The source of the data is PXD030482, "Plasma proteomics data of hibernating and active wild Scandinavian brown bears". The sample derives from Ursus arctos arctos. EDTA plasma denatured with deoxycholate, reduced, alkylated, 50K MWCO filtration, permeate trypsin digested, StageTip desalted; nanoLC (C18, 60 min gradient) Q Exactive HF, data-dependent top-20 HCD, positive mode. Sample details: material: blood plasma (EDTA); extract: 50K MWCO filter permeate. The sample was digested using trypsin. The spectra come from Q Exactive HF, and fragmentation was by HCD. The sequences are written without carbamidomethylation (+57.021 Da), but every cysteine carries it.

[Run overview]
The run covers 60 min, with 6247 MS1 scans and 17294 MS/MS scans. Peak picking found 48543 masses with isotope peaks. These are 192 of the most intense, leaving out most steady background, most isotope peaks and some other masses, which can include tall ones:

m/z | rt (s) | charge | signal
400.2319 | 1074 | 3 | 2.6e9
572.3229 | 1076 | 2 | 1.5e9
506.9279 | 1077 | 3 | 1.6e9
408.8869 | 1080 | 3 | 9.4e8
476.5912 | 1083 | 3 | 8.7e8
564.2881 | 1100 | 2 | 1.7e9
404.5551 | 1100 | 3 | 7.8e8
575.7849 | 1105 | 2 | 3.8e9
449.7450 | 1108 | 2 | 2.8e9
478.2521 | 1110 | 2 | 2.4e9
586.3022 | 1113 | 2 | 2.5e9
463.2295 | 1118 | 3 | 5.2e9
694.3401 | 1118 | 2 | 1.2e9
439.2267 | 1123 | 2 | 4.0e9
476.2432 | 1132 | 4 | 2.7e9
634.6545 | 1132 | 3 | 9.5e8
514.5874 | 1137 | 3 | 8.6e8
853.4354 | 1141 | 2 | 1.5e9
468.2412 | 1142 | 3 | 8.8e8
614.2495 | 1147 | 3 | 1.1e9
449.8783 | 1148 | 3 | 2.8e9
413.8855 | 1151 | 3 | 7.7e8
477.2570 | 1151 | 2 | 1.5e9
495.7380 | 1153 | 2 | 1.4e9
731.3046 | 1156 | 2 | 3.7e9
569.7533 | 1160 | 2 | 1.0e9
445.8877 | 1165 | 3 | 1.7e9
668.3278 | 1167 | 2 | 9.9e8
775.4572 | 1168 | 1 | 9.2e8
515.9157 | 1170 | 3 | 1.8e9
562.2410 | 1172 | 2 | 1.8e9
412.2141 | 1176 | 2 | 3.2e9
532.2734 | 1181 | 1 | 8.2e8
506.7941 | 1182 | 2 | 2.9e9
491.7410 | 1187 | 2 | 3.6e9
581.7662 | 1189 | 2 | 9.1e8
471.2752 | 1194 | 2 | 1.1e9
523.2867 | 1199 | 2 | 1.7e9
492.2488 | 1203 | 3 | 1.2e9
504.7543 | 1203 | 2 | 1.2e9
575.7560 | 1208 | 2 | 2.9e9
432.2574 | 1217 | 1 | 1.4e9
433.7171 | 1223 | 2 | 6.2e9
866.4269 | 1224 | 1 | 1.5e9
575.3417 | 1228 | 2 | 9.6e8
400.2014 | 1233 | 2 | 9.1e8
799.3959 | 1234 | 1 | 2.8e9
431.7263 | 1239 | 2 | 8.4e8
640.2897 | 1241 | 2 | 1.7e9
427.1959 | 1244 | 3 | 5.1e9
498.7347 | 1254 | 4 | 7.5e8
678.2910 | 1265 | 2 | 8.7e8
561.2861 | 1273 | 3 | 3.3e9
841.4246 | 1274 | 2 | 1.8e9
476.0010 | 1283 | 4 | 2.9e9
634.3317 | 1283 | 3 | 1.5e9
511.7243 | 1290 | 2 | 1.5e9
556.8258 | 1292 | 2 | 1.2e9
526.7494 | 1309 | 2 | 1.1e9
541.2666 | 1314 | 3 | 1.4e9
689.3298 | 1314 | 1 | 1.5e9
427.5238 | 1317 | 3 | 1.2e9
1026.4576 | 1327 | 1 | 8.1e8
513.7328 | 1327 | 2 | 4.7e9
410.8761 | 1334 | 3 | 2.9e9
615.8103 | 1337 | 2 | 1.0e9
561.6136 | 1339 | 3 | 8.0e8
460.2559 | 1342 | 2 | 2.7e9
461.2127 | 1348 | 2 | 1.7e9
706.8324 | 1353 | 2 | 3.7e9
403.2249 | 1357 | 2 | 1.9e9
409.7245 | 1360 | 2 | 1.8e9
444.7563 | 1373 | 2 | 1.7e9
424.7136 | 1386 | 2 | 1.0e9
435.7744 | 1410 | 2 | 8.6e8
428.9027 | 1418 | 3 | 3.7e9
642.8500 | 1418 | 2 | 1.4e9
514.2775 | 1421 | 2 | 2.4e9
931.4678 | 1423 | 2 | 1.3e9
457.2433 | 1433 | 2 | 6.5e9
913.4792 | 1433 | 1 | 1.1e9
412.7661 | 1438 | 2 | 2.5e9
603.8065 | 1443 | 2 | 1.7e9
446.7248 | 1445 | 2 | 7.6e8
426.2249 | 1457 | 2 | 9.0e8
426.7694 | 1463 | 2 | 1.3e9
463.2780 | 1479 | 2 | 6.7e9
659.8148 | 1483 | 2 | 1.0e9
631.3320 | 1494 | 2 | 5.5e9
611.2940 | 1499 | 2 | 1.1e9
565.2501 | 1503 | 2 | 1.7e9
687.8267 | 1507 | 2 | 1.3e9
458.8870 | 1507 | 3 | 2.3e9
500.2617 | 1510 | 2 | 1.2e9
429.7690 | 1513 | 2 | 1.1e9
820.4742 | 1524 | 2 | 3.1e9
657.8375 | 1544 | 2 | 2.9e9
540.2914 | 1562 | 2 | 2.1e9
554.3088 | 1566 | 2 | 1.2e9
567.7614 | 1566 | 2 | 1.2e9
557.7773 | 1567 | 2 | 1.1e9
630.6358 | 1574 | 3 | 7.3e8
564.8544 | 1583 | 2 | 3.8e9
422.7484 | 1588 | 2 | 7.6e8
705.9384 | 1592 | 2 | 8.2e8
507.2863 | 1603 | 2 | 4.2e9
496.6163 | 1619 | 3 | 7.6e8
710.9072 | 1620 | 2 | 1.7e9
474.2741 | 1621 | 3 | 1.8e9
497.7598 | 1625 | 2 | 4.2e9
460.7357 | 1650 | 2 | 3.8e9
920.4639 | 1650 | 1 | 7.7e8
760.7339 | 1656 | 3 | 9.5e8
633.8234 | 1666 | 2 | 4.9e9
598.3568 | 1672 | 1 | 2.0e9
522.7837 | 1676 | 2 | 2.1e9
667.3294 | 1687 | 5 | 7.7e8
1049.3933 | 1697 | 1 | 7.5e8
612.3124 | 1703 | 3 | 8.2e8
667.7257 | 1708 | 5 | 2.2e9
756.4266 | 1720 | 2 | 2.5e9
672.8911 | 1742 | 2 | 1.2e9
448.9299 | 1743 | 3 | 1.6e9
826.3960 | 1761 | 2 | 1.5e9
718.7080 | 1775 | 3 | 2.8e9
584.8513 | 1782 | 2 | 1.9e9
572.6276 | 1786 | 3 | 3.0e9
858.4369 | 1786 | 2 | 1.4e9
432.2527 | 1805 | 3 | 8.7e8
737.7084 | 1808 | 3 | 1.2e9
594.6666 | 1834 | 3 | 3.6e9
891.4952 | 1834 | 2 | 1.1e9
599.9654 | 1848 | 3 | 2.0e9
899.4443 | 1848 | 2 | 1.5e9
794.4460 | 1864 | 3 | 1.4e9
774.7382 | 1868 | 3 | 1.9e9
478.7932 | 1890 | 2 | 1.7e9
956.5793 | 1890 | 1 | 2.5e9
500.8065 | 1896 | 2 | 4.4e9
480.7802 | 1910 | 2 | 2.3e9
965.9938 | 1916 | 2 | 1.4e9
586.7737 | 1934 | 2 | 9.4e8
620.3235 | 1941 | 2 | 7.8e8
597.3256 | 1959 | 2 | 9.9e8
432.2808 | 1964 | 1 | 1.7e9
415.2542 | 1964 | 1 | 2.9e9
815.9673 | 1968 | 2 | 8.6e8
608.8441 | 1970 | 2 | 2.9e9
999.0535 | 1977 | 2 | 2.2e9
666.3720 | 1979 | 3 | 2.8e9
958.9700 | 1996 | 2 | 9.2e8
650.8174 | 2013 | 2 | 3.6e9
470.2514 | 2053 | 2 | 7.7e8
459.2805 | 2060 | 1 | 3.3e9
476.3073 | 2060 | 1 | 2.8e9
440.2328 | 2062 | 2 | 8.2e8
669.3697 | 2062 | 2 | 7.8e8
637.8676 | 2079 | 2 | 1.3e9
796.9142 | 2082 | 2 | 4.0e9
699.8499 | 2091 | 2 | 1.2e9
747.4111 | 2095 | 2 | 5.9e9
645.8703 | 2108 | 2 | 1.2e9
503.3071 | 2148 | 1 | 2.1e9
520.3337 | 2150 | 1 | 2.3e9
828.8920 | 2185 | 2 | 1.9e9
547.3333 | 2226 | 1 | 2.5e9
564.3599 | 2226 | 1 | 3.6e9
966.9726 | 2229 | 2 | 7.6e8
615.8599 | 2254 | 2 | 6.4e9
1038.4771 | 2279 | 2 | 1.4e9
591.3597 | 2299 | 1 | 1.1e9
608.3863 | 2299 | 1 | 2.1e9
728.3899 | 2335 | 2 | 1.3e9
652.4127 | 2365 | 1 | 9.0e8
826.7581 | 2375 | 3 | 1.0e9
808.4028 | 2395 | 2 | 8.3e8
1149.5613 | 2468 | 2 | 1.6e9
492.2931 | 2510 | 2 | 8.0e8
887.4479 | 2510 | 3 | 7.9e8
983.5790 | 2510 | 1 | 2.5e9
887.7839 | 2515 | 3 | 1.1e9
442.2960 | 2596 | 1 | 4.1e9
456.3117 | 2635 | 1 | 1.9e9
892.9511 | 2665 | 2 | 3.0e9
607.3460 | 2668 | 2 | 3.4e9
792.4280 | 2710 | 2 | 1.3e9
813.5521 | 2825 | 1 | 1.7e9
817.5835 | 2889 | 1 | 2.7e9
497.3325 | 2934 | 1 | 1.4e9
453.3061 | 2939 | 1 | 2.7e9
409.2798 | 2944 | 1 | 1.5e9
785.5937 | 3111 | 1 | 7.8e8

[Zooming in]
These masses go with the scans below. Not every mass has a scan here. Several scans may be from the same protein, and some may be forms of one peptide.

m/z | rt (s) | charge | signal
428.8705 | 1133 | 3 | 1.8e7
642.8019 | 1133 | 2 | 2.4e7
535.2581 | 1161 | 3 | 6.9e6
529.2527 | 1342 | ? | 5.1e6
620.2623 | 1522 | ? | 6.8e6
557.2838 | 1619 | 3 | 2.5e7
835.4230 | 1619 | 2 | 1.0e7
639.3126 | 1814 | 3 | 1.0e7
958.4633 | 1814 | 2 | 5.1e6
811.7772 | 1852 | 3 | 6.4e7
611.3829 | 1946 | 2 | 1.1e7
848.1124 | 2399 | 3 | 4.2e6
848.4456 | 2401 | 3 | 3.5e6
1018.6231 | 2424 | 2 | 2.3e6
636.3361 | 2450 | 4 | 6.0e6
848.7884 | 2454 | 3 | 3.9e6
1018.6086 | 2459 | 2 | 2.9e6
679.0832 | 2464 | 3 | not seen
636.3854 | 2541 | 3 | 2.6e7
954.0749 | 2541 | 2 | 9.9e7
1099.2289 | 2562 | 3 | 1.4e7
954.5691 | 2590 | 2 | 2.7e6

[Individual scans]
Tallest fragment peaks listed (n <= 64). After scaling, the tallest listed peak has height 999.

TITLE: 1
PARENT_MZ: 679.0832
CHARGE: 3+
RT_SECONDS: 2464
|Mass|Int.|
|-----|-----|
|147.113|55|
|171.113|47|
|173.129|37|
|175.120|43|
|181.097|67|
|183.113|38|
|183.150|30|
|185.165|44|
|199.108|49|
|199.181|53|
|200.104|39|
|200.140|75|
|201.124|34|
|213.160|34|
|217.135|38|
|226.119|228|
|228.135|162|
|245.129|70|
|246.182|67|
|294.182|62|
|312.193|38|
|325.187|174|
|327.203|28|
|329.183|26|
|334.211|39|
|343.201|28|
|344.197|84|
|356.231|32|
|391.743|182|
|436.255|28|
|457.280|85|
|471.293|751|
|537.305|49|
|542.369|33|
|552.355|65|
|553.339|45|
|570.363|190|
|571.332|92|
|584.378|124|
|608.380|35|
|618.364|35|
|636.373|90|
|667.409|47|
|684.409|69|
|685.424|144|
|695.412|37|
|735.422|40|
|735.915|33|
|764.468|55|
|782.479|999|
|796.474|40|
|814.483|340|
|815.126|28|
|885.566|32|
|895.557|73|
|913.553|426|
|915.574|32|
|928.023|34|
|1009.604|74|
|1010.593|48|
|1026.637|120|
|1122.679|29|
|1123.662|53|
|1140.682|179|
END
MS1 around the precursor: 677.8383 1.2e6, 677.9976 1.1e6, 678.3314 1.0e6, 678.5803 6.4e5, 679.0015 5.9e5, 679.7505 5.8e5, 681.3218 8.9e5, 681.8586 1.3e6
Ion assignments: y1 at 147.113; y2 at 246.182; y4 at 471.293; y5 at 584.378; y6 at 685.424; y7 at 782.479; y7++ at 391.743; y8 at 895.557; y9 at 1009.604; b3 at 356.231; b4 at 457.280; b5 at 570.363; b6 at 667.409; b6++ at 334.211; b7 at 814.483; b8 at 913.553; b9 at 1026.637; b10 at 1140.682; y7-H2O at 764.468; b5-H2O at 552.355; b5-NH3 at 553.339; b7-H2O at 796.474; b10-NH3 at 1123.662; a5 at 542.369; internal PT-CO at 171.113; internal PT-H2O at 181.097; internal VL-CO at 185.165; internal PT at 199.108; internal LN-CO at 200.140; internal VL at 213.160; internal PF-CO at 217.135; internal PQ at 226.119; internal LN at 228.135; internal PF at 245.129; internal TLP-H2O at 294.182; internal TLP at 312.193; internal NIP at 325.187; internal VLN at 327.203; internal LNT at 329.183; internal PFV at 344.197; internal PTLPQ at 537.305; internal PTLPQV at 636.373; internal PFVLNI at 684.409
Top candidate: KLNTLPFVLNIPTLPQVK
Estimated confidence: 99%
Protein: Apolipoprotein B-100 (APOB, A0A8M1F8I6, Ursus maritimus)

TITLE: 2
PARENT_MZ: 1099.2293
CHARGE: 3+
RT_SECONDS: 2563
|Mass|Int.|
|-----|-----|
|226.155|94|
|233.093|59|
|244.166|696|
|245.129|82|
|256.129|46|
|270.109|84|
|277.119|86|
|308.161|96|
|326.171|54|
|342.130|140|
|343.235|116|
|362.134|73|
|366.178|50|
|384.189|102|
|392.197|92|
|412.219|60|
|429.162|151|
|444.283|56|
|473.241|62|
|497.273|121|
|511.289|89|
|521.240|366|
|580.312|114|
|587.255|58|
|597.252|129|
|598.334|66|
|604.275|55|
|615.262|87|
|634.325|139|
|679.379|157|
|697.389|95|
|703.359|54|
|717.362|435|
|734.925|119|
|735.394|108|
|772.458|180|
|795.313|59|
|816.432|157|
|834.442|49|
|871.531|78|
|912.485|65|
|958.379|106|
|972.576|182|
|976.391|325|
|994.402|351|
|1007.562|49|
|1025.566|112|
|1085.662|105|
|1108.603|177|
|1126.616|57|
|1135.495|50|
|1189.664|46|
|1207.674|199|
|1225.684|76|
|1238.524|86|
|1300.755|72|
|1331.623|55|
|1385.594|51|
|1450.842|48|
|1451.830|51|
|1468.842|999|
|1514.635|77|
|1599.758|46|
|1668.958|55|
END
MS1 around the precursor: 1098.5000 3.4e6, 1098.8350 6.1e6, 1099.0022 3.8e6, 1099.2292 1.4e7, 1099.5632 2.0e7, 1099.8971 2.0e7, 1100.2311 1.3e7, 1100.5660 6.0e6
Ion assignments: y2 at 244.166; y3 at 343.235; y4 at 444.283; y7 at 772.458; y8 at 871.531; y9 at 972.576; y10 at 1085.662; y12 at 1300.755; y14 at 1468.842; y14++ at 734.925; y16 at 1668.958; b9 at 994.402; b11 at 1238.524; b12 at 1385.594; b13 at 1514.635; y2-H2O at 226.155; y14-H2O at 1450.842; b2-H2O at 233.093; b3-H2O at 362.134; b9-H2O at 976.391; internal PF at 245.129; internal PAS at 256.129; internal FE at 277.119; internal PED at 342.130; internal PASQ at 384.189; internal PFF at 392.197; internal PEDS at 429.162; internal PASQL at 497.273; internal PFFE at 521.240; internal PEDSSV at 615.262; internal PFFEI at 634.325
Top candidate: YSEPEDSSVPFFEITVPASQLTVSQLTVPK
Estimated confidence: 90%
Protein: Apolipoprotein B-100 (APOB, A0A8M1F8I6, Ursus maritimus)

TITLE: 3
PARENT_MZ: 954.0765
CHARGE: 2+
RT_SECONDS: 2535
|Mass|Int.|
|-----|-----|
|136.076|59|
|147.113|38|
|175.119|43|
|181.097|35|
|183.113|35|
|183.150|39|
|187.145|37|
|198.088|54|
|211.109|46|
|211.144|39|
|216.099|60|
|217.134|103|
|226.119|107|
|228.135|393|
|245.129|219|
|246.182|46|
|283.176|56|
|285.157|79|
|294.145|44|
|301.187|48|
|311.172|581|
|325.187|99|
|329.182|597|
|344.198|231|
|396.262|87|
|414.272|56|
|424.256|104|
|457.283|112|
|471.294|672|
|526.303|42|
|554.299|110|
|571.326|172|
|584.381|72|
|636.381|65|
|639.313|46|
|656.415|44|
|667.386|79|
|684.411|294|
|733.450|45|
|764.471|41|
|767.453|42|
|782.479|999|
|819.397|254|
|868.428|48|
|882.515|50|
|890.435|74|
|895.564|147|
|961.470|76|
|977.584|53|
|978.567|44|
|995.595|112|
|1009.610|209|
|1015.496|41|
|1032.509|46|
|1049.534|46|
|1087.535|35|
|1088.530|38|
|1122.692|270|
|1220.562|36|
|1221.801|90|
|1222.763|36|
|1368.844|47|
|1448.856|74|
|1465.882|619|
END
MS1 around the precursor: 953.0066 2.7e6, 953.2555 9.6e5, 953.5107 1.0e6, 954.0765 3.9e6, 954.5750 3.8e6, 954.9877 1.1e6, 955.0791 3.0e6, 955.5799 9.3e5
Against scan 1, this peptide measures about 128.09 Da lighter. Shared peaks include scan 1's y1, y2, y4, y5, y7, y8 and y9. Moved by the same mass: scan 1's b3 to 228.135 (b2 here), b4 to 329.182 (b3 here).
Ion assignments: y1 at 147.113; y2 at 246.182; y4 at 471.294; y5 at 584.381; y7 at 782.479; y8 at 895.564; y9 at 1009.610; y10 at 1122.692; y13 at 1465.882; y13++ at 733.450; b2 at 228.135; b3 at 329.182; y7-H2O at 764.471; y13-NH3 at 1448.856; b2-NH3 at 211.109; b3-H2O at 311.172; b4-H2O at 424.256; b7-H2O at 767.453; a3 at 301.187; internal LP-CO at 183.150; internal NT-H2O at 198.088; internal LP at 211.144; internal NT at 216.099; internal PF-CO at 217.134; internal PQ at 226.119; internal PF at 245.129; internal NIP at 325.187; internal PFV at 344.198; internal LPFV at 457.283; internal PFVLN at 571.326; internal PFVLNI at 684.411
Top candidate: LNTLPFVLNIPTLPQVK
Estimated confidence: 99%
Protein: Apolipoprotein B-100 (APOB, A0A8M1F8I6, Ursus maritimus)

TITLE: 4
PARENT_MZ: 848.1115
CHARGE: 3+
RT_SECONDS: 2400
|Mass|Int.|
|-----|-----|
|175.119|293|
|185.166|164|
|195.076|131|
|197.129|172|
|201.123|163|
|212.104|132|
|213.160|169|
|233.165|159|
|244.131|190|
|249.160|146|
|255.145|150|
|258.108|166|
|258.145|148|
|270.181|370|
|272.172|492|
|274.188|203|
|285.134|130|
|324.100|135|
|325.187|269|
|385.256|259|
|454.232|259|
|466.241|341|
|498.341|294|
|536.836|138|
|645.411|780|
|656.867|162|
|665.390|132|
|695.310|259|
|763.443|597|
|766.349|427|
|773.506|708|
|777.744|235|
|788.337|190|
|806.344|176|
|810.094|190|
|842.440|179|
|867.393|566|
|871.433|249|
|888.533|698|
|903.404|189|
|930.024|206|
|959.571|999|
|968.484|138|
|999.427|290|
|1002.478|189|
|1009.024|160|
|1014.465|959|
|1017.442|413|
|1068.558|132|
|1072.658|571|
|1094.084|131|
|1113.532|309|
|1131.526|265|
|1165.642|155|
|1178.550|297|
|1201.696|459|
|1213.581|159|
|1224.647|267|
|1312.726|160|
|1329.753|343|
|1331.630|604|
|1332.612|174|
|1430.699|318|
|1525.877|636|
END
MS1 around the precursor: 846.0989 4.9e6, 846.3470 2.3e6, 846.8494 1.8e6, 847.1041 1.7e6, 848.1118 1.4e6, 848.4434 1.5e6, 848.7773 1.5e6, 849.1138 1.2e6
Ion assignments: y1 at 175.119; y2 at 272.172; y3 at 385.256; y4 at 498.341; y5 at 645.411; y6 at 773.506; y7 at 888.533; y8 at 959.571; y9 at 1072.658; y9++ at 536.836; y10 at 1201.696; y11 at 1329.753; y13 at 1525.877; y13++ at 763.443; y16++ at 930.024; y20+++ at 777.744; y21+++ at 810.094; b2 at 212.104; b9 at 1017.442; y2-NH3 at 255.145; y11-NH3 at 1312.726; y11-NH3++ at 656.867; b2-NH3 at 195.076; b9-H2O at 999.427; precursor-NH3+++ at 842.440; internal VP at 197.129; internal DK at 244.131; internal QE at 258.108; internal HF at 285.134; internal PVQ at 325.187; internal PVQE at 454.232
Top candidate: NPN(deam)GYHFSVPVQELADKFIIPR
Estimated confidence: 90%
Protein: Apolipoprotein B-100 (APOB, A0A8M1F8I6, Ursus maritimus)

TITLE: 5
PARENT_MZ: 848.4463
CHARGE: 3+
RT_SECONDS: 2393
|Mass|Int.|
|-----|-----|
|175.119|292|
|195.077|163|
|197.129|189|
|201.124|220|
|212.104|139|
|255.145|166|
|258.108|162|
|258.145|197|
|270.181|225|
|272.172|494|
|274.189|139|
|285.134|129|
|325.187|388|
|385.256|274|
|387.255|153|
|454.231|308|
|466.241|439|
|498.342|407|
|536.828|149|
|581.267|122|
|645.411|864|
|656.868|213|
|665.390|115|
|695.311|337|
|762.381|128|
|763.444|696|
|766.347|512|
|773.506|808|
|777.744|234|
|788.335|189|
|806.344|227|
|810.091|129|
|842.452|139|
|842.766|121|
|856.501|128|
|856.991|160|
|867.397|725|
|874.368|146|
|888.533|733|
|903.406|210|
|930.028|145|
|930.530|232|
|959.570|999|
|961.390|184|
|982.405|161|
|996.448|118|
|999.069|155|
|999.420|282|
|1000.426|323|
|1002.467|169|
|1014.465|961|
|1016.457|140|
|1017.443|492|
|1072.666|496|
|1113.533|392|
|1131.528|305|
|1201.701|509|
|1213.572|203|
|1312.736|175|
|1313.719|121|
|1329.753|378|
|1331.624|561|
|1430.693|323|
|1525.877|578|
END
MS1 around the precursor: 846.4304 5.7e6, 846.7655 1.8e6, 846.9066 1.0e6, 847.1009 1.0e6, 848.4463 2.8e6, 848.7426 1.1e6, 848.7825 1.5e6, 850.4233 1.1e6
Ion assignments: y1 at 175.119; y2 at 272.172; y3 at 385.256; y4 at 498.342; y5 at 645.411; y6 at 773.506; y6++ at 387.255; y7 at 888.533; y8 at 959.570; y9 at 1072.666; y9++ at 536.828; y10 at 1201.701; y11 at 1329.753; y11++ at 665.390; y13 at 1525.877; y13++ at 763.444; y15++ at 856.501; y16++ at 930.028; y20+++ at 777.744; y21+++ at 810.091; b2 at 212.104; b9 at 1017.443; b11 at 1213.572; y2-NH3 at 255.145; y11-NH3 at 1312.736; y11-NH3++ at 656.868; b2-NH3 at 195.077; b9-NH3 at 1000.426; internal VP at 197.129; internal QE at 258.108; internal HF at 285.134; internal PVQ at 325.187; internal PVQE at 454.231; y16++ isotope at 930.530
Top candidate: NPN(deam)GYHFSVPVQELADKFIIPR selected as M+1
Estimated confidence: 90%
Protein: Apolipoprotein B-100 (APOB, A0A8M1F8I6, Ursus maritimus)

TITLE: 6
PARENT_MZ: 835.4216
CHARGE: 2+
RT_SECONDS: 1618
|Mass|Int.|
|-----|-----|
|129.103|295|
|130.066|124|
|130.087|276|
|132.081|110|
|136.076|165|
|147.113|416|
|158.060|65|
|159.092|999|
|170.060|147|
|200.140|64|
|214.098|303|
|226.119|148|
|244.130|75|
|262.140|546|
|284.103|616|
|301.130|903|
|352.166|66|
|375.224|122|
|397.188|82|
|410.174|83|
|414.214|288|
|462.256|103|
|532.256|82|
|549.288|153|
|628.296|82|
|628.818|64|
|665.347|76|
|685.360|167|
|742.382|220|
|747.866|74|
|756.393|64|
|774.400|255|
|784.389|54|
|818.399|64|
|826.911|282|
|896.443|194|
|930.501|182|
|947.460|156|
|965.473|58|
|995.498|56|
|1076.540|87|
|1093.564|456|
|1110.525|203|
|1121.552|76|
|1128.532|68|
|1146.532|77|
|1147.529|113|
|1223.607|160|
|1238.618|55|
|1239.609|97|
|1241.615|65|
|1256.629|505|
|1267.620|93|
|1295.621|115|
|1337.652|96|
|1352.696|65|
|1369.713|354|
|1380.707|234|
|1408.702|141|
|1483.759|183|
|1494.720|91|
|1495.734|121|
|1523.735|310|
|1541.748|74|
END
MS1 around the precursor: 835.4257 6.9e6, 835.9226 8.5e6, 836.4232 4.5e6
Ion assignments: y1 at 147.113; y2 at 262.140; y3 at 375.224; y4 at 462.256; y5 at 549.288; y7 at 774.400; y8 at 930.501; y9 at 1093.564; y10 at 1256.629; y10++ at 628.818; y11 at 1369.713; y11++ at 685.360; y12 at 1483.759; y12++ at 742.382; b2 at 301.130; b3 at 414.214; b6 at 896.443; b8 at 1121.552; b10 at 1295.621; b11 at 1408.702; b12 at 1523.735; y1-H2O at 129.103; y1-NH3 at 130.087; y2-H2O at 244.130; y7-H2O at 756.393; y9-NH3 at 1076.540; y10-H2O at 1238.618; y10-NH3 at 1239.609; y11-NH3 at 1352.696; b2-NH3 at 284.103; b3-NH3 at 397.188; a10 at 1267.620; a11 at 1380.707; a12 at 1495.734; precursor-NH3++ at 826.911; internal PQ at 226.119; internal PQSSLD at 628.296; Y immonium at 136.076; W immonium at 159.092
Top candidate: WNLYYRPQSSLDK
Estimated confidence: 99%
Protein: Apolipoprotein B-100 (APOB, A0A8M1F8I6, Ursus maritimus)

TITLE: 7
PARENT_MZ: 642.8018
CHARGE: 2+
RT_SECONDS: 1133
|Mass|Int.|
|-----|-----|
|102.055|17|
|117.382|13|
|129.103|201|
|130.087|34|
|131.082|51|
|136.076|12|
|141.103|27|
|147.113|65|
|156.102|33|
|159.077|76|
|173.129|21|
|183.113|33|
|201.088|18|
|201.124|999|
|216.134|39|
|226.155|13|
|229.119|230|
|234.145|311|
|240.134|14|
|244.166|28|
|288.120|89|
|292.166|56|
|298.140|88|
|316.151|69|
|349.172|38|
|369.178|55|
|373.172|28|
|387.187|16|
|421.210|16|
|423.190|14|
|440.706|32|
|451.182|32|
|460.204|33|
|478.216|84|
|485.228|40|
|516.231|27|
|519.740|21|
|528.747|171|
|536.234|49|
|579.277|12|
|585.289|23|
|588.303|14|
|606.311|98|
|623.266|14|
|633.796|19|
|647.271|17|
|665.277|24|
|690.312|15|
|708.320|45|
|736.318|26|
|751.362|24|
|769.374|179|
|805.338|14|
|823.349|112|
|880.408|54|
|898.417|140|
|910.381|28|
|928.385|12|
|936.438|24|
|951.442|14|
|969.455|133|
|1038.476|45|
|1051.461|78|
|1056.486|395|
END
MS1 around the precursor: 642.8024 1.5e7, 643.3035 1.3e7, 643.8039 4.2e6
Ion assignments: y1 at 147.113; y2 at 234.145; y3 at 349.172; y4 at 478.216; y5 at 606.311; y6 at 769.374; y7 at 898.417; y8 at 969.455; y8++ at 485.228; y9 at 1056.486; y9++ at 528.747; y10++ at 585.289; b2 at 229.119; b3 at 316.151; b4 at 387.187; b5 at 516.231; b8 at 936.438; b9 at 1051.461; y1-H2O at 129.103; y1-NH3 at 130.087; y2-H2O at 216.134; y4-H2O at 460.204; y5-H2O at 588.303; y6-H2O at 751.362; y7-H2O at 880.408; y7-H2O++ at 440.706; y8-H2O at 951.442; y9-H2O at 1038.476; y9-H2O++ at 519.740; b3-H2O at 298.140; b4-H2O at 369.178; a2 at 201.124; precursor-H2O++ at 633.796; internal SA-CO at 131.082; internal SA at 159.077; internal AE at 201.088; internal SAE at 288.120; internal YK at 292.166; internal KED at 373.172; internal EYK at 421.210; internal SAEY at 451.182; internal YKED at 536.234; E immonium at 102.055; Y immonium at 136.076
Top candidate: DISAEYKEDSK
Estimated confidence: 99%
Protein: Apolipoprotein B-100 (APOB, A0A8M1F8I6, Ursus maritimus)

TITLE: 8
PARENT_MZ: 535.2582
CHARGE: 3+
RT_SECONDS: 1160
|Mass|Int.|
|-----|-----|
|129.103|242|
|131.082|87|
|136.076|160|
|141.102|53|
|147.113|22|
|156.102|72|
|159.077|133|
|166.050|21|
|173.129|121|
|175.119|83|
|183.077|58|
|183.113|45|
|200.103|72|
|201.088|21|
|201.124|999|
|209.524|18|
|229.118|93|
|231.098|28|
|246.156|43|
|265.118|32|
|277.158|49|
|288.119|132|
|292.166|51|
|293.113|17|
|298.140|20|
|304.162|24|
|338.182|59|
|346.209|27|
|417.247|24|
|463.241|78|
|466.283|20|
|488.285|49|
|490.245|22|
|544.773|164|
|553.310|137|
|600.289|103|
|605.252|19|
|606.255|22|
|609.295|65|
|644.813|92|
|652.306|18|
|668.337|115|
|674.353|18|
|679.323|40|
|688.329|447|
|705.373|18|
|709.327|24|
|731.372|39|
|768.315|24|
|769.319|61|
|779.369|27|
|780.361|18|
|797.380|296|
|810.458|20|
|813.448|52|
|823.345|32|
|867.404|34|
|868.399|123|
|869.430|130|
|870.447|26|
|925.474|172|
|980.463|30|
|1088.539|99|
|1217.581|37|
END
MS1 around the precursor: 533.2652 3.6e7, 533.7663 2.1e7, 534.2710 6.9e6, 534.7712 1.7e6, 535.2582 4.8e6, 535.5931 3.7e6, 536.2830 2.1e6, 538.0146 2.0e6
Compared with scan 7, this peptide measures about 319.16 Da heavier. Recurring here: that scan's b2. Shifted by that mass: that scan's y2 to 553.310 (y4 here), y3 to 668.337 (y5 here), y4 to 797.380 (y6 here), y5 to 925.474 (y7 here), y6 to 1088.539 (y8 here).
Ion assignments: y1 at 175.119; y2 at 338.182; y4 at 553.310; y4++ at 277.158; y5 at 668.337; y6 at 797.380; y7 at 925.474; y7++ at 463.241; y8 at 1088.539; y8++ at 544.773; y9 at 1217.581; y9++ at 609.295; y10++ at 644.813; y11++ at 688.329; b2 at 229.118; y6-H2O at 779.369; y6-NH3 at 780.361; y9-H2O++ at 600.289; y11-H2O++ at 679.323; b3-H2O at 298.140; a2 at 201.124; internal SA-CO at 131.082; internal SA at 159.077; internal AE-H2O at 183.077; internal AE at 201.088; internal EY-CO at 265.118; internal SAE at 288.119; internal YK at 292.166; internal EY at 293.113; Y immonium at 136.076
Top candidate: DISAEYKEDSKYR
Estimated confidence: 99%
Protein: Apolipoprotein B-100 (APOB, A0A8M1F8I6, Ursus maritimus)

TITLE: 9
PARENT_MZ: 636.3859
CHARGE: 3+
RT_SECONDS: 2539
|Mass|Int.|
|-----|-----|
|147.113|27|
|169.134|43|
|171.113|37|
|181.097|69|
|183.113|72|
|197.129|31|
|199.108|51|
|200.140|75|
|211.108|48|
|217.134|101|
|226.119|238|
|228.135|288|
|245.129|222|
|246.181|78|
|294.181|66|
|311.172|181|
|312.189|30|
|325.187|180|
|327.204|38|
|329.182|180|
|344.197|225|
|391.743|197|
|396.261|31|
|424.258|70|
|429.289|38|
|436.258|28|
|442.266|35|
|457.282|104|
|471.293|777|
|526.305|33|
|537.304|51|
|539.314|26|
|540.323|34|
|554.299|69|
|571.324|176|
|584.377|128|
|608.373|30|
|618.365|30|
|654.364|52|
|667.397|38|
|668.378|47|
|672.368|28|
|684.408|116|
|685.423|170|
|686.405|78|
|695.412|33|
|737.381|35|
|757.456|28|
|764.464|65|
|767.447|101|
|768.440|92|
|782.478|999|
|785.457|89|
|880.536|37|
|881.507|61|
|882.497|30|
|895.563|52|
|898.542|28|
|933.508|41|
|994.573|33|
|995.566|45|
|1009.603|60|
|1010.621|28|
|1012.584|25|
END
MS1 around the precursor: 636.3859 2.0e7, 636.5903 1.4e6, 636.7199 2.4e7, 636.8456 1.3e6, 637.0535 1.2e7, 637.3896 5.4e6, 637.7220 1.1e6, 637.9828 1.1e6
The same neutral mass as scan 3, at another charge and at about the same time. The peaks in common include that scan's b3, y1, y2, y4, y5, y7, y8 and y9.
Ion assignments: y1 at 147.113; y2 at 246.181; y4 at 471.293; y5 at 584.377; y6 at 685.423; y7 at 782.478; y7++ at 391.743; y8 at 895.563; y9 at 1009.603; b2 at 228.135; b3 at 329.182; b4 at 442.266; b5 at 539.314; b7 at 785.457; b8 at 898.542; b9 at 1012.584; y7-H2O at 764.464; b2-NH3 at 211.108; b3-H2O at 311.172; b4-H2O at 424.258; b6-H2O at 668.378; b7-H2O at 767.447; b8-H2O at 880.536; b8-NH3 at 881.507; b9-H2O at 994.573; b9-NH3 at 995.566; a2 at 200.140; a7 at 757.456; internal PT-CO at 171.113; internal PT-H2O at 181.097; internal PT at 199.108; internal PF-CO at 217.134; internal PQ at 226.119; internal PF at 245.129; internal NIP at 325.187; internal VLN at 327.204; internal PFV at 344.197; internal LPFV at 457.282; internal PTLPQ at 537.304; internal PFVLN at 571.324; internal PFVLNI at 684.408
Top candidate: LNTLPFVLNIPTLPQVK
Estimated confidence: 99%
Protein: Apolipoprotein B-100 (APOB, A0A8M1F8I6, Ursus maritimus)

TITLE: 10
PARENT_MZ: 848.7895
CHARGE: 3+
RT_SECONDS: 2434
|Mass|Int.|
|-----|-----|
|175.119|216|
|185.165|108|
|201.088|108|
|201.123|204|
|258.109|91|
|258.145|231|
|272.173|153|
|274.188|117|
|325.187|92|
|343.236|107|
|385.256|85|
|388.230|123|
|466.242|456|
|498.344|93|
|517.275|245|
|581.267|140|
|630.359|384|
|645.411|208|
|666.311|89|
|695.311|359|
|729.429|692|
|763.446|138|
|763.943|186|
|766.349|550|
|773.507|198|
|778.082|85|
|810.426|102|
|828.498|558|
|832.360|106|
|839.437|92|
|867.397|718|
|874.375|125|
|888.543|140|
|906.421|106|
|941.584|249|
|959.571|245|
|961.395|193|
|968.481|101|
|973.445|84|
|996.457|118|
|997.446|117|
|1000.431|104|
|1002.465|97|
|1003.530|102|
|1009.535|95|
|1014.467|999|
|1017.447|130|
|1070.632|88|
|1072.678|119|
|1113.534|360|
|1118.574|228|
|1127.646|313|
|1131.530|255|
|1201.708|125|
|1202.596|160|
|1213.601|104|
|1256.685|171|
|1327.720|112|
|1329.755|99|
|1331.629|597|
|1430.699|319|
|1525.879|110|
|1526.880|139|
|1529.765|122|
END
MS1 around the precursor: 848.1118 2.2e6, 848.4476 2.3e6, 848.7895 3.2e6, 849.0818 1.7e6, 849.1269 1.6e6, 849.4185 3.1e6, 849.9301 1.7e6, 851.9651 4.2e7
Ion assignments: y1 at 175.119; y2 at 272.173; y3 at 385.256; y4 at 498.344; y5 at 645.411; y6 at 773.507; y7 at 888.543; y8 at 959.571; y10 at 1201.708; y11 at 1329.755; y13 at 1525.879; y13++ at 763.446; b9 at 1017.447; b9-NH3 at 1000.431; b18-NH3++ at 1014.467; internal PVQ at 325.187; y13++ isotope at 763.943; y13 isotope at 1526.880
Top candidate: NPN(deam)GYHFSVPVQELADKFIIPR selected as M+2
Estimated confidence: 75%
Runners-up: N(deam)PNGYHFSVPVQELADKFIIPR selected as M+2 (prob. 10%); NPNGYHFSVPVQELADKFIIPR selected as M+3 (prob. 5%)
The extra dalton could be deamidation or an isotope peak.
Protein: Apolipoprotein B-100 (APOB, A0A8M1F8I6, Ursus maritimus)

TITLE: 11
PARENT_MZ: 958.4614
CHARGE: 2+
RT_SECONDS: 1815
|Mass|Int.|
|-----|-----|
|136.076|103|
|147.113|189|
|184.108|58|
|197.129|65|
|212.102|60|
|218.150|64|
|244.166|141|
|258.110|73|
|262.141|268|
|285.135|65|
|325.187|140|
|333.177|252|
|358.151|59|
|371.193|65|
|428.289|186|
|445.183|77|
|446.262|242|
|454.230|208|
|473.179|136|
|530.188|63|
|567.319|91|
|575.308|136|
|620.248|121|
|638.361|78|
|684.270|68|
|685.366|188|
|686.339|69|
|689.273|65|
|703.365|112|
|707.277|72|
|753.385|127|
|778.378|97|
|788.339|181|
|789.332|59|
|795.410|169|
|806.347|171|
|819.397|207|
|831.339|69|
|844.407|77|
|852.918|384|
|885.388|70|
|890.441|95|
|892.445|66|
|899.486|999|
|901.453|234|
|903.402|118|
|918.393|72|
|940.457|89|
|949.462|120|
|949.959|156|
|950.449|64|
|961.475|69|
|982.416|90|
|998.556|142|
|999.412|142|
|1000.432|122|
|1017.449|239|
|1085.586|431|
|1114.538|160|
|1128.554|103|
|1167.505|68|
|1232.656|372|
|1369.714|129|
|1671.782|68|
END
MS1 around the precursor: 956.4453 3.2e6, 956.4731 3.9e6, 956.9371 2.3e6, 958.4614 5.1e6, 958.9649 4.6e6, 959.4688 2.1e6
Against scan 4, this peptide measures about 626.40 Da lighter. The peaks in common include that scan's b2 and b9. Moved by the same mass: that scan's y9 to 446.262 (y4 here), y11 to 703.365 (y6 here), y13 to 899.486 (y8 here).
Ion assignments: y1 at 147.113; y2 at 262.141; y3 at 333.177; y4 at 446.262; y5 at 575.308; y6 at 703.365; y8 at 899.486; y9 at 998.556; y10 at 1085.586; y11 at 1232.656; y12 at 1369.714; y12++ at 685.366; y14++ at 795.410; y15++ at 852.918; b2 at 212.102; b6 at 684.270; b7 at 831.339; b9 at 1017.449; y6-NH3 at 686.339; y15-NH3++ at 844.407; y16-H2O++ at 892.445; b5-NH3 at 530.188; a2 at 184.108; precursor-H2O++ at 949.462; precursor-NH3++ at 949.959; internal VP at 197.129; internal QE at 258.110; internal HF at 285.135; internal PVQ at 325.187; internal GYH at 358.151; internal QEL at 371.193; internal PVQE at 454.230; internal N(deam)GYH at 473.179; internal PVQEL at 567.319; Y immonium at 136.076
Top candidate: NPN(deam)GYHFSVPVQELADK
Estimated confidence: 98%
Protein: Apolipoprotein B-100 (APOB, A0A8M1F8I6, Ursus maritimus)

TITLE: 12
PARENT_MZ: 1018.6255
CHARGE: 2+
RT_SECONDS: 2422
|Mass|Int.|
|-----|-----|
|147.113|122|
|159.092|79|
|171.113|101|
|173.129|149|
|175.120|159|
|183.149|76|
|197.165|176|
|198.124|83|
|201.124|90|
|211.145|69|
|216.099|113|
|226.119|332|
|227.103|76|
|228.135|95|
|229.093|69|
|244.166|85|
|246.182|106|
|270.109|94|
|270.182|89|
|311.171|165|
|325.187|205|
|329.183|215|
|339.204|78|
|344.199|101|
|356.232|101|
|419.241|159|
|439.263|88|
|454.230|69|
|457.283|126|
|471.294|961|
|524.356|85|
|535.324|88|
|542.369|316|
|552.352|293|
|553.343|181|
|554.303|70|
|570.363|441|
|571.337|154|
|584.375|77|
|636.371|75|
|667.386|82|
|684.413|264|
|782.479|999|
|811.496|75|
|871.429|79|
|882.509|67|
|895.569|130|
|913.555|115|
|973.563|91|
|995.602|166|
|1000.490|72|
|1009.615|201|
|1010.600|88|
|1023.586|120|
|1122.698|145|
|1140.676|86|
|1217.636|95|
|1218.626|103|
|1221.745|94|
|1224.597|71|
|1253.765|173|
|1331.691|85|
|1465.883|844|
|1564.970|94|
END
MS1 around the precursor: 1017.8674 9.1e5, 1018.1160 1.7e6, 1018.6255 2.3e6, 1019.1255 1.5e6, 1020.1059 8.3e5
Ion assignments: y1 at 147.113; y2 at 246.182; y4 at 471.294; y5 at 584.375; y7 at 782.479; y8 at 895.569; y9 at 1009.615; y10 at 1122.698; y11 at 1221.745; y13 at 1465.883; b3 at 356.232; b4 at 457.283; b5 at 570.363; b8 at 913.555; b10 at 1140.676; b11 at 1253.765; b14 at 1564.970; b3-NH3 at 339.204; b4-H2O at 439.263; b5-H2O at 552.352; b5-NH3 at 553.343; b12-NH3++ at 667.386; a5 at 542.369; internal LP-CO at 183.149; internal PQ-CO at 198.124; internal LP at 211.145; internal NT at 216.099; internal PQ at 226.119; internal LN at 228.135; internal LNT-H2O at 311.171; internal NIP at 325.187; internal LNT at 329.183; internal PFV at 344.199; internal PTLPQV at 636.371; internal PFVLNI at 684.413
Top candidate: KLNTLPFVLNIPTLPQVK selected as M+1
Estimated confidence: 99%
Protein: Apolipoprotein B-100 (APOB, A0A8M1F8I6, Ursus maritimus)

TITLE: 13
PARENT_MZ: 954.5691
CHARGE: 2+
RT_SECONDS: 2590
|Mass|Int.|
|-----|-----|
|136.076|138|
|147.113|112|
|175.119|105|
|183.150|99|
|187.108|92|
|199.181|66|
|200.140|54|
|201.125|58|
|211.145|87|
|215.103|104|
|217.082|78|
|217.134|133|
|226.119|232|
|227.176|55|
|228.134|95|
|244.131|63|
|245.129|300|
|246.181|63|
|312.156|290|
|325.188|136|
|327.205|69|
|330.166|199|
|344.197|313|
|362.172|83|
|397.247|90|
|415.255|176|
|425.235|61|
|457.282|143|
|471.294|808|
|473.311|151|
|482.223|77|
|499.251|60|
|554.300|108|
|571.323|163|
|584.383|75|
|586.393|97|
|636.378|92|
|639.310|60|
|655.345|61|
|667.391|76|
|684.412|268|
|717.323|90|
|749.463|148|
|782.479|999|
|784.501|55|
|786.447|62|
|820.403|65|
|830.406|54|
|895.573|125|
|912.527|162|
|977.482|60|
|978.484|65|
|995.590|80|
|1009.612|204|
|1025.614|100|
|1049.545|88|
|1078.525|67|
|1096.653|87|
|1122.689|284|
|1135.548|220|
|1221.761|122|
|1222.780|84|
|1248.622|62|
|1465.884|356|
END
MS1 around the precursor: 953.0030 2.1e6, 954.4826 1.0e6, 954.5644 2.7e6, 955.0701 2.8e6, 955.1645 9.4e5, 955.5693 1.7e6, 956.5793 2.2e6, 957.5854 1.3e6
Compared with scan 3, this peptide measures about 0.99 Da heavier. Shared peaks include that scan's y2, y4, y5, y7, y8, y9, y10 and y13. Moved by the same mass: scan 3's b3 to 330.166.
Ion assignments: y1 at 147.113; y2 at 246.181; y4 at 471.294; y5 at 584.383; y7 at 782.479; y8 at 895.573; y9 at 1009.612; y10 at 1122.689; y11 at 1221.761; y13 at 1465.884; b3 at 330.166; b7 at 786.447; b3-H2O at 312.156; b4-H2O at 425.235; a2 at 201.125; internal LP-CO at 183.150; internal LN-CO at 200.140; internal LP at 211.145; internal N(deam)T at 217.082; internal PF-CO at 217.134; internal PQ at 226.119; internal LN at 228.134; internal PF at 245.129; internal NIP at 325.188; internal VLN at 327.205; internal PFV at 344.197; internal LPFV at 457.282; internal PFVLN at 571.323; internal PTLPQV at 636.378; internal PFVLNI at 684.412
Top candidate: LN(deam)TLPFVLNIPTLPQVK
Estimated confidence: 85%
Protein: Apolipoprotein B-100 (APOB, A0A8M1F8I6, Ursus maritimus)

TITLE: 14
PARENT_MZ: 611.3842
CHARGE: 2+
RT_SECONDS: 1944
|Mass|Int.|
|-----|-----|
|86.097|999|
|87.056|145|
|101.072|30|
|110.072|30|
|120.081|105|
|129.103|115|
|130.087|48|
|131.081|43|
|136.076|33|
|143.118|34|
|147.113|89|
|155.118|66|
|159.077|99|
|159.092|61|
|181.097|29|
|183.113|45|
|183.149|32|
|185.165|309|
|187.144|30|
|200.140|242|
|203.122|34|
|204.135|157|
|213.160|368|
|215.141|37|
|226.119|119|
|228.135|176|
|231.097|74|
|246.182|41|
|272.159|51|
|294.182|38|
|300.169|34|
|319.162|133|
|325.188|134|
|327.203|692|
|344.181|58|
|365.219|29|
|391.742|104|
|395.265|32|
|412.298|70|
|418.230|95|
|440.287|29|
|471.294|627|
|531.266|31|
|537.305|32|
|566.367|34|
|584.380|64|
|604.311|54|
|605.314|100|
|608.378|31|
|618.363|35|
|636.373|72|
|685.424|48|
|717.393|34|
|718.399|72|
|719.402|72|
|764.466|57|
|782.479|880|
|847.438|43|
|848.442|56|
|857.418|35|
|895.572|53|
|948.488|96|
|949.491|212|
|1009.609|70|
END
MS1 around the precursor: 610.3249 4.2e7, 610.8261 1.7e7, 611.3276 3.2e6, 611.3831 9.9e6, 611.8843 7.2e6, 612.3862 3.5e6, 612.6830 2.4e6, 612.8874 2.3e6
Against scan 9, the neutral mass is about 685.38 Da lighter. The peaks in common include that scan's y2, y4, y5, y6, y7, y7++, y8 and y9. Moved by the same mass: scan 9's b8 to 213.160 (b2 here), b9 to 327.203 (b3 here).
Ion assignments: y1 at 147.113; y2 at 246.182; y4 at 471.294; y5 at 584.380; y6 at 685.424; y7 at 782.479; y7++ at 391.742; y8 at 895.572; y9 at 1009.609; b2 at 213.160; b3 at 327.203; b4 at 440.287; y1-H2O at 129.103; y1-NH3 at 130.087; y7-H2O at 764.466; a2 at 185.165; internal TL-CO at 187.144; internal LN-CO at 200.140; internal TL at 215.141; internal PQ at 226.119; internal LN at 228.135; internal NIP at 325.188; internal PTLPQ at 537.305; internal PTLPQV at 636.373; L/I immonium at 86.097; N immonium at 87.056; Q immonium at 101.072
Top candidate: VLNIPTLPQVK
Estimated confidence: 99%
Protein: Apolipoprotein B-100 (APOB, A0A8M1F8I6, Ursus maritimus)

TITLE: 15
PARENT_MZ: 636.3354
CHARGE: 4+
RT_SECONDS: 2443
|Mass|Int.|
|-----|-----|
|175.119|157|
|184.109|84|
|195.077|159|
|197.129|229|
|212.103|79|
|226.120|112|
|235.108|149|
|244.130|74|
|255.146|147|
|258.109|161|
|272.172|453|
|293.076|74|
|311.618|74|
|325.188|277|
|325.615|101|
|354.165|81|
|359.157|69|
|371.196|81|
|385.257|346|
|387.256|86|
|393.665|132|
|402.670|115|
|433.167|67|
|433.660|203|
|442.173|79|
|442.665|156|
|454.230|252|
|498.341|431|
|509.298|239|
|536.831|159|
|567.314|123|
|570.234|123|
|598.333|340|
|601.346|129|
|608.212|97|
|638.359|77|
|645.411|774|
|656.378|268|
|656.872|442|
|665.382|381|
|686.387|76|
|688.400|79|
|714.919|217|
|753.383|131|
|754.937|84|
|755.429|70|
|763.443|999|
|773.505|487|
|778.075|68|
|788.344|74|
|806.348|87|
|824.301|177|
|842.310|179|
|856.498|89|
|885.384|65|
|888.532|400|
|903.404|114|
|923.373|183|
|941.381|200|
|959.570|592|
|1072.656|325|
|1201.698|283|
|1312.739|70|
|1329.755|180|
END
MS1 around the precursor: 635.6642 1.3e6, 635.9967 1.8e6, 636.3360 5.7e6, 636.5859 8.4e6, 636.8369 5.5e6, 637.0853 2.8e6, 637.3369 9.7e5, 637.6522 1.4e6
The same neutral mass as scan 4, in a different charge state. Recurring here: scan 4's y6, y7, y8, y9, y9++, y10, y11 and y13++.
Ion assignments: y1 at 175.119; y2 at 272.172; y3 at 385.257; y4 at 498.341; y5 at 645.411; y6 at 773.505; y6++ at 387.256; y7 at 888.532; y8 at 959.570; y9 at 1072.656; y9++ at 536.831; y10 at 1201.698; y10++ at 601.346; y11 at 1329.755; y11++ at 665.382; y12++ at 714.919; y13++ at 763.443; y13+++ at 509.298; y15++ at 856.498; b2 at 212.103; y2-NH3 at 255.146; y11-NH3 at 1312.739; y11-H2O++ at 656.378; y11-NH3++ at 656.872; b2-NH3 at 195.077; a2 at 184.109; internal VP at 197.129; internal FS at 235.108; internal DK at 244.130; internal QE at 258.109; internal PVQ at 325.188; internal QEL at 371.196; internal PVQE at 454.230; internal PVQEL at 567.314; internal PN(deam)GYH at 570.234
Top candidate: NPN(deam)GYHFSVPVQELADKFIIPR
Estimated confidence: 85%
Runners-up: NPNGYHFSVPVQELADKFIIPR selected as M+1 (prob. 5%)
The extra dalton could be deamidation or an isotope peak.
Protein: Apolipoprotein B-100 (APOB, A0A8M1F8I6, Ursus maritimus)

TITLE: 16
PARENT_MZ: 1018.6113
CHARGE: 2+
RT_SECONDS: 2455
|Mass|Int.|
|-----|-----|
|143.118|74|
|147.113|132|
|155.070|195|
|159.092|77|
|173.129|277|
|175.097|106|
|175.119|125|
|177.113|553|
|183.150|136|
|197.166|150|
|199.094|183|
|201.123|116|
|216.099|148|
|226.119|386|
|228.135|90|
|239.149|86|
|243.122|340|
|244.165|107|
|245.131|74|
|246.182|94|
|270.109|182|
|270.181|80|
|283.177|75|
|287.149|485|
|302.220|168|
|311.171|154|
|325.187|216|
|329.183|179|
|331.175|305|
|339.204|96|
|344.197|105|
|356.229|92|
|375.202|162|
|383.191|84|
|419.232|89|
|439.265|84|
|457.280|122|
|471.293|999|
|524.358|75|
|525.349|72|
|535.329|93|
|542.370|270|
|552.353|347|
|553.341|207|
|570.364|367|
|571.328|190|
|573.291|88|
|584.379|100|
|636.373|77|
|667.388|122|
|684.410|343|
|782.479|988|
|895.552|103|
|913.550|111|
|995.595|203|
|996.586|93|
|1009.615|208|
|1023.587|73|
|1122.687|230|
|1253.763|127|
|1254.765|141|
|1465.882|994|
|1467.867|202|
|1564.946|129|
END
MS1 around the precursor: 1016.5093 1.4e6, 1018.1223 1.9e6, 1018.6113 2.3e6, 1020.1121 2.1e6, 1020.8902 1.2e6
Ion assignments: y1 at 147.113; y2 at 246.182; y4 at 471.293; y5 at 584.379; y7 at 782.479; y9 at 1009.615; y10 at 1122.687; y13 at 1465.882; b3 at 356.229; b4 at 457.280; b5 at 570.364; b8 at 913.550; b11 at 1253.763; b14 at 1564.946; b3-NH3 at 339.204; b4-H2O at 439.265; b5-H2O at 552.353; b5-NH3 at 553.341; a5 at 542.370; internal NT at 216.099; internal PQ at 226.119; internal LN at 228.135; internal PF at 245.131; internal LNT-H2O at 311.171; internal NIP at 325.187; internal LNT at 329.183; internal PFV at 344.197; internal PFVLN at 571.328; internal PTLPQV at 636.373; internal PFVLNI at 684.410; b11 isotope at 1254.765
Top candidate: KLNTLPFVLNIPTLPQVK selected as M+1
Estimated confidence: 90%
Protein: Apolipoprotein B-100 (APOB, A0A8M1F8I6, Ursus maritimus)

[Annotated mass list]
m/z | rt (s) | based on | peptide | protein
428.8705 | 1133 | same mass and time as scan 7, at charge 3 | DISAEYKEDSK | APOB
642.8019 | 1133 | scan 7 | DISAEYKEDSK | APOB
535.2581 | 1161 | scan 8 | DISAEYKEDSKYR | APOB
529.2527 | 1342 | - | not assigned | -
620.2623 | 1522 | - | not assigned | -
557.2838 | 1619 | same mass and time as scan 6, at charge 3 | WNLYYRPQSSLDK | APOB
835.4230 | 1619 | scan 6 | WNLYYRPQSSLDK | APOB
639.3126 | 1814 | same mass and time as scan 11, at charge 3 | NPN(deam)GYHFSVPVQELADK | APOB
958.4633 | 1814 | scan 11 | NPN(deam)GYHFSVPVQELADK | APOB
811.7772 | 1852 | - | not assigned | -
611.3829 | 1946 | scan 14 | VLNIPTLPQVK | APOB
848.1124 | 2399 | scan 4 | NPN(deam)GYHFSVPVQELADKFIIPR | APOB
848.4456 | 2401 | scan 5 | NPN(deam)GYHFSVPVQELADKFIIPR selected as M+1 | APOB
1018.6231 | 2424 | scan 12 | KLNTLPFVLNIPTLPQVK selected as M+1 | APOB
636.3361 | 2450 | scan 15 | NPN(deam)GYHFSVPVQELADKFIIPR | APOB
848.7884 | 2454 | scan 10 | NPN(deam)GYHFSVPVQELADKFIIPR selected as M+2 (uncertain) | APOB
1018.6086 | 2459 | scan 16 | KLNTLPFVLNIPTLPQVK selected as M+1 | APOB
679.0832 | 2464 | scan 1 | KLNTLPFVLNIPTLPQVK | APOB
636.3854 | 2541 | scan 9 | LNTLPFVLNIPTLPQVK | APOB
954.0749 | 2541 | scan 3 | LNTLPFVLNIPTLPQVK | APOB
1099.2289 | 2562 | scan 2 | YSEPEDSSVPFFEITVPASQLTVSQLTVPK | APOB
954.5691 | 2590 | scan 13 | LN(deam)TLPFVLNIPTLPQVK | APOB

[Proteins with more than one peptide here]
- Scans 1, 2, 3, 4, 5, 6, 7, 8, 9, 10, 11, 12, 13, 14, 15 and 16: 9 peptides of Apolipoprotein B-100 (APOB, A0A8M1F8I6, Ursus maritimus). These scans cover residues 3582-3603, 3642-3659, 3669-3698, 3822-3834 and 3891-3903 of its 4441 residues.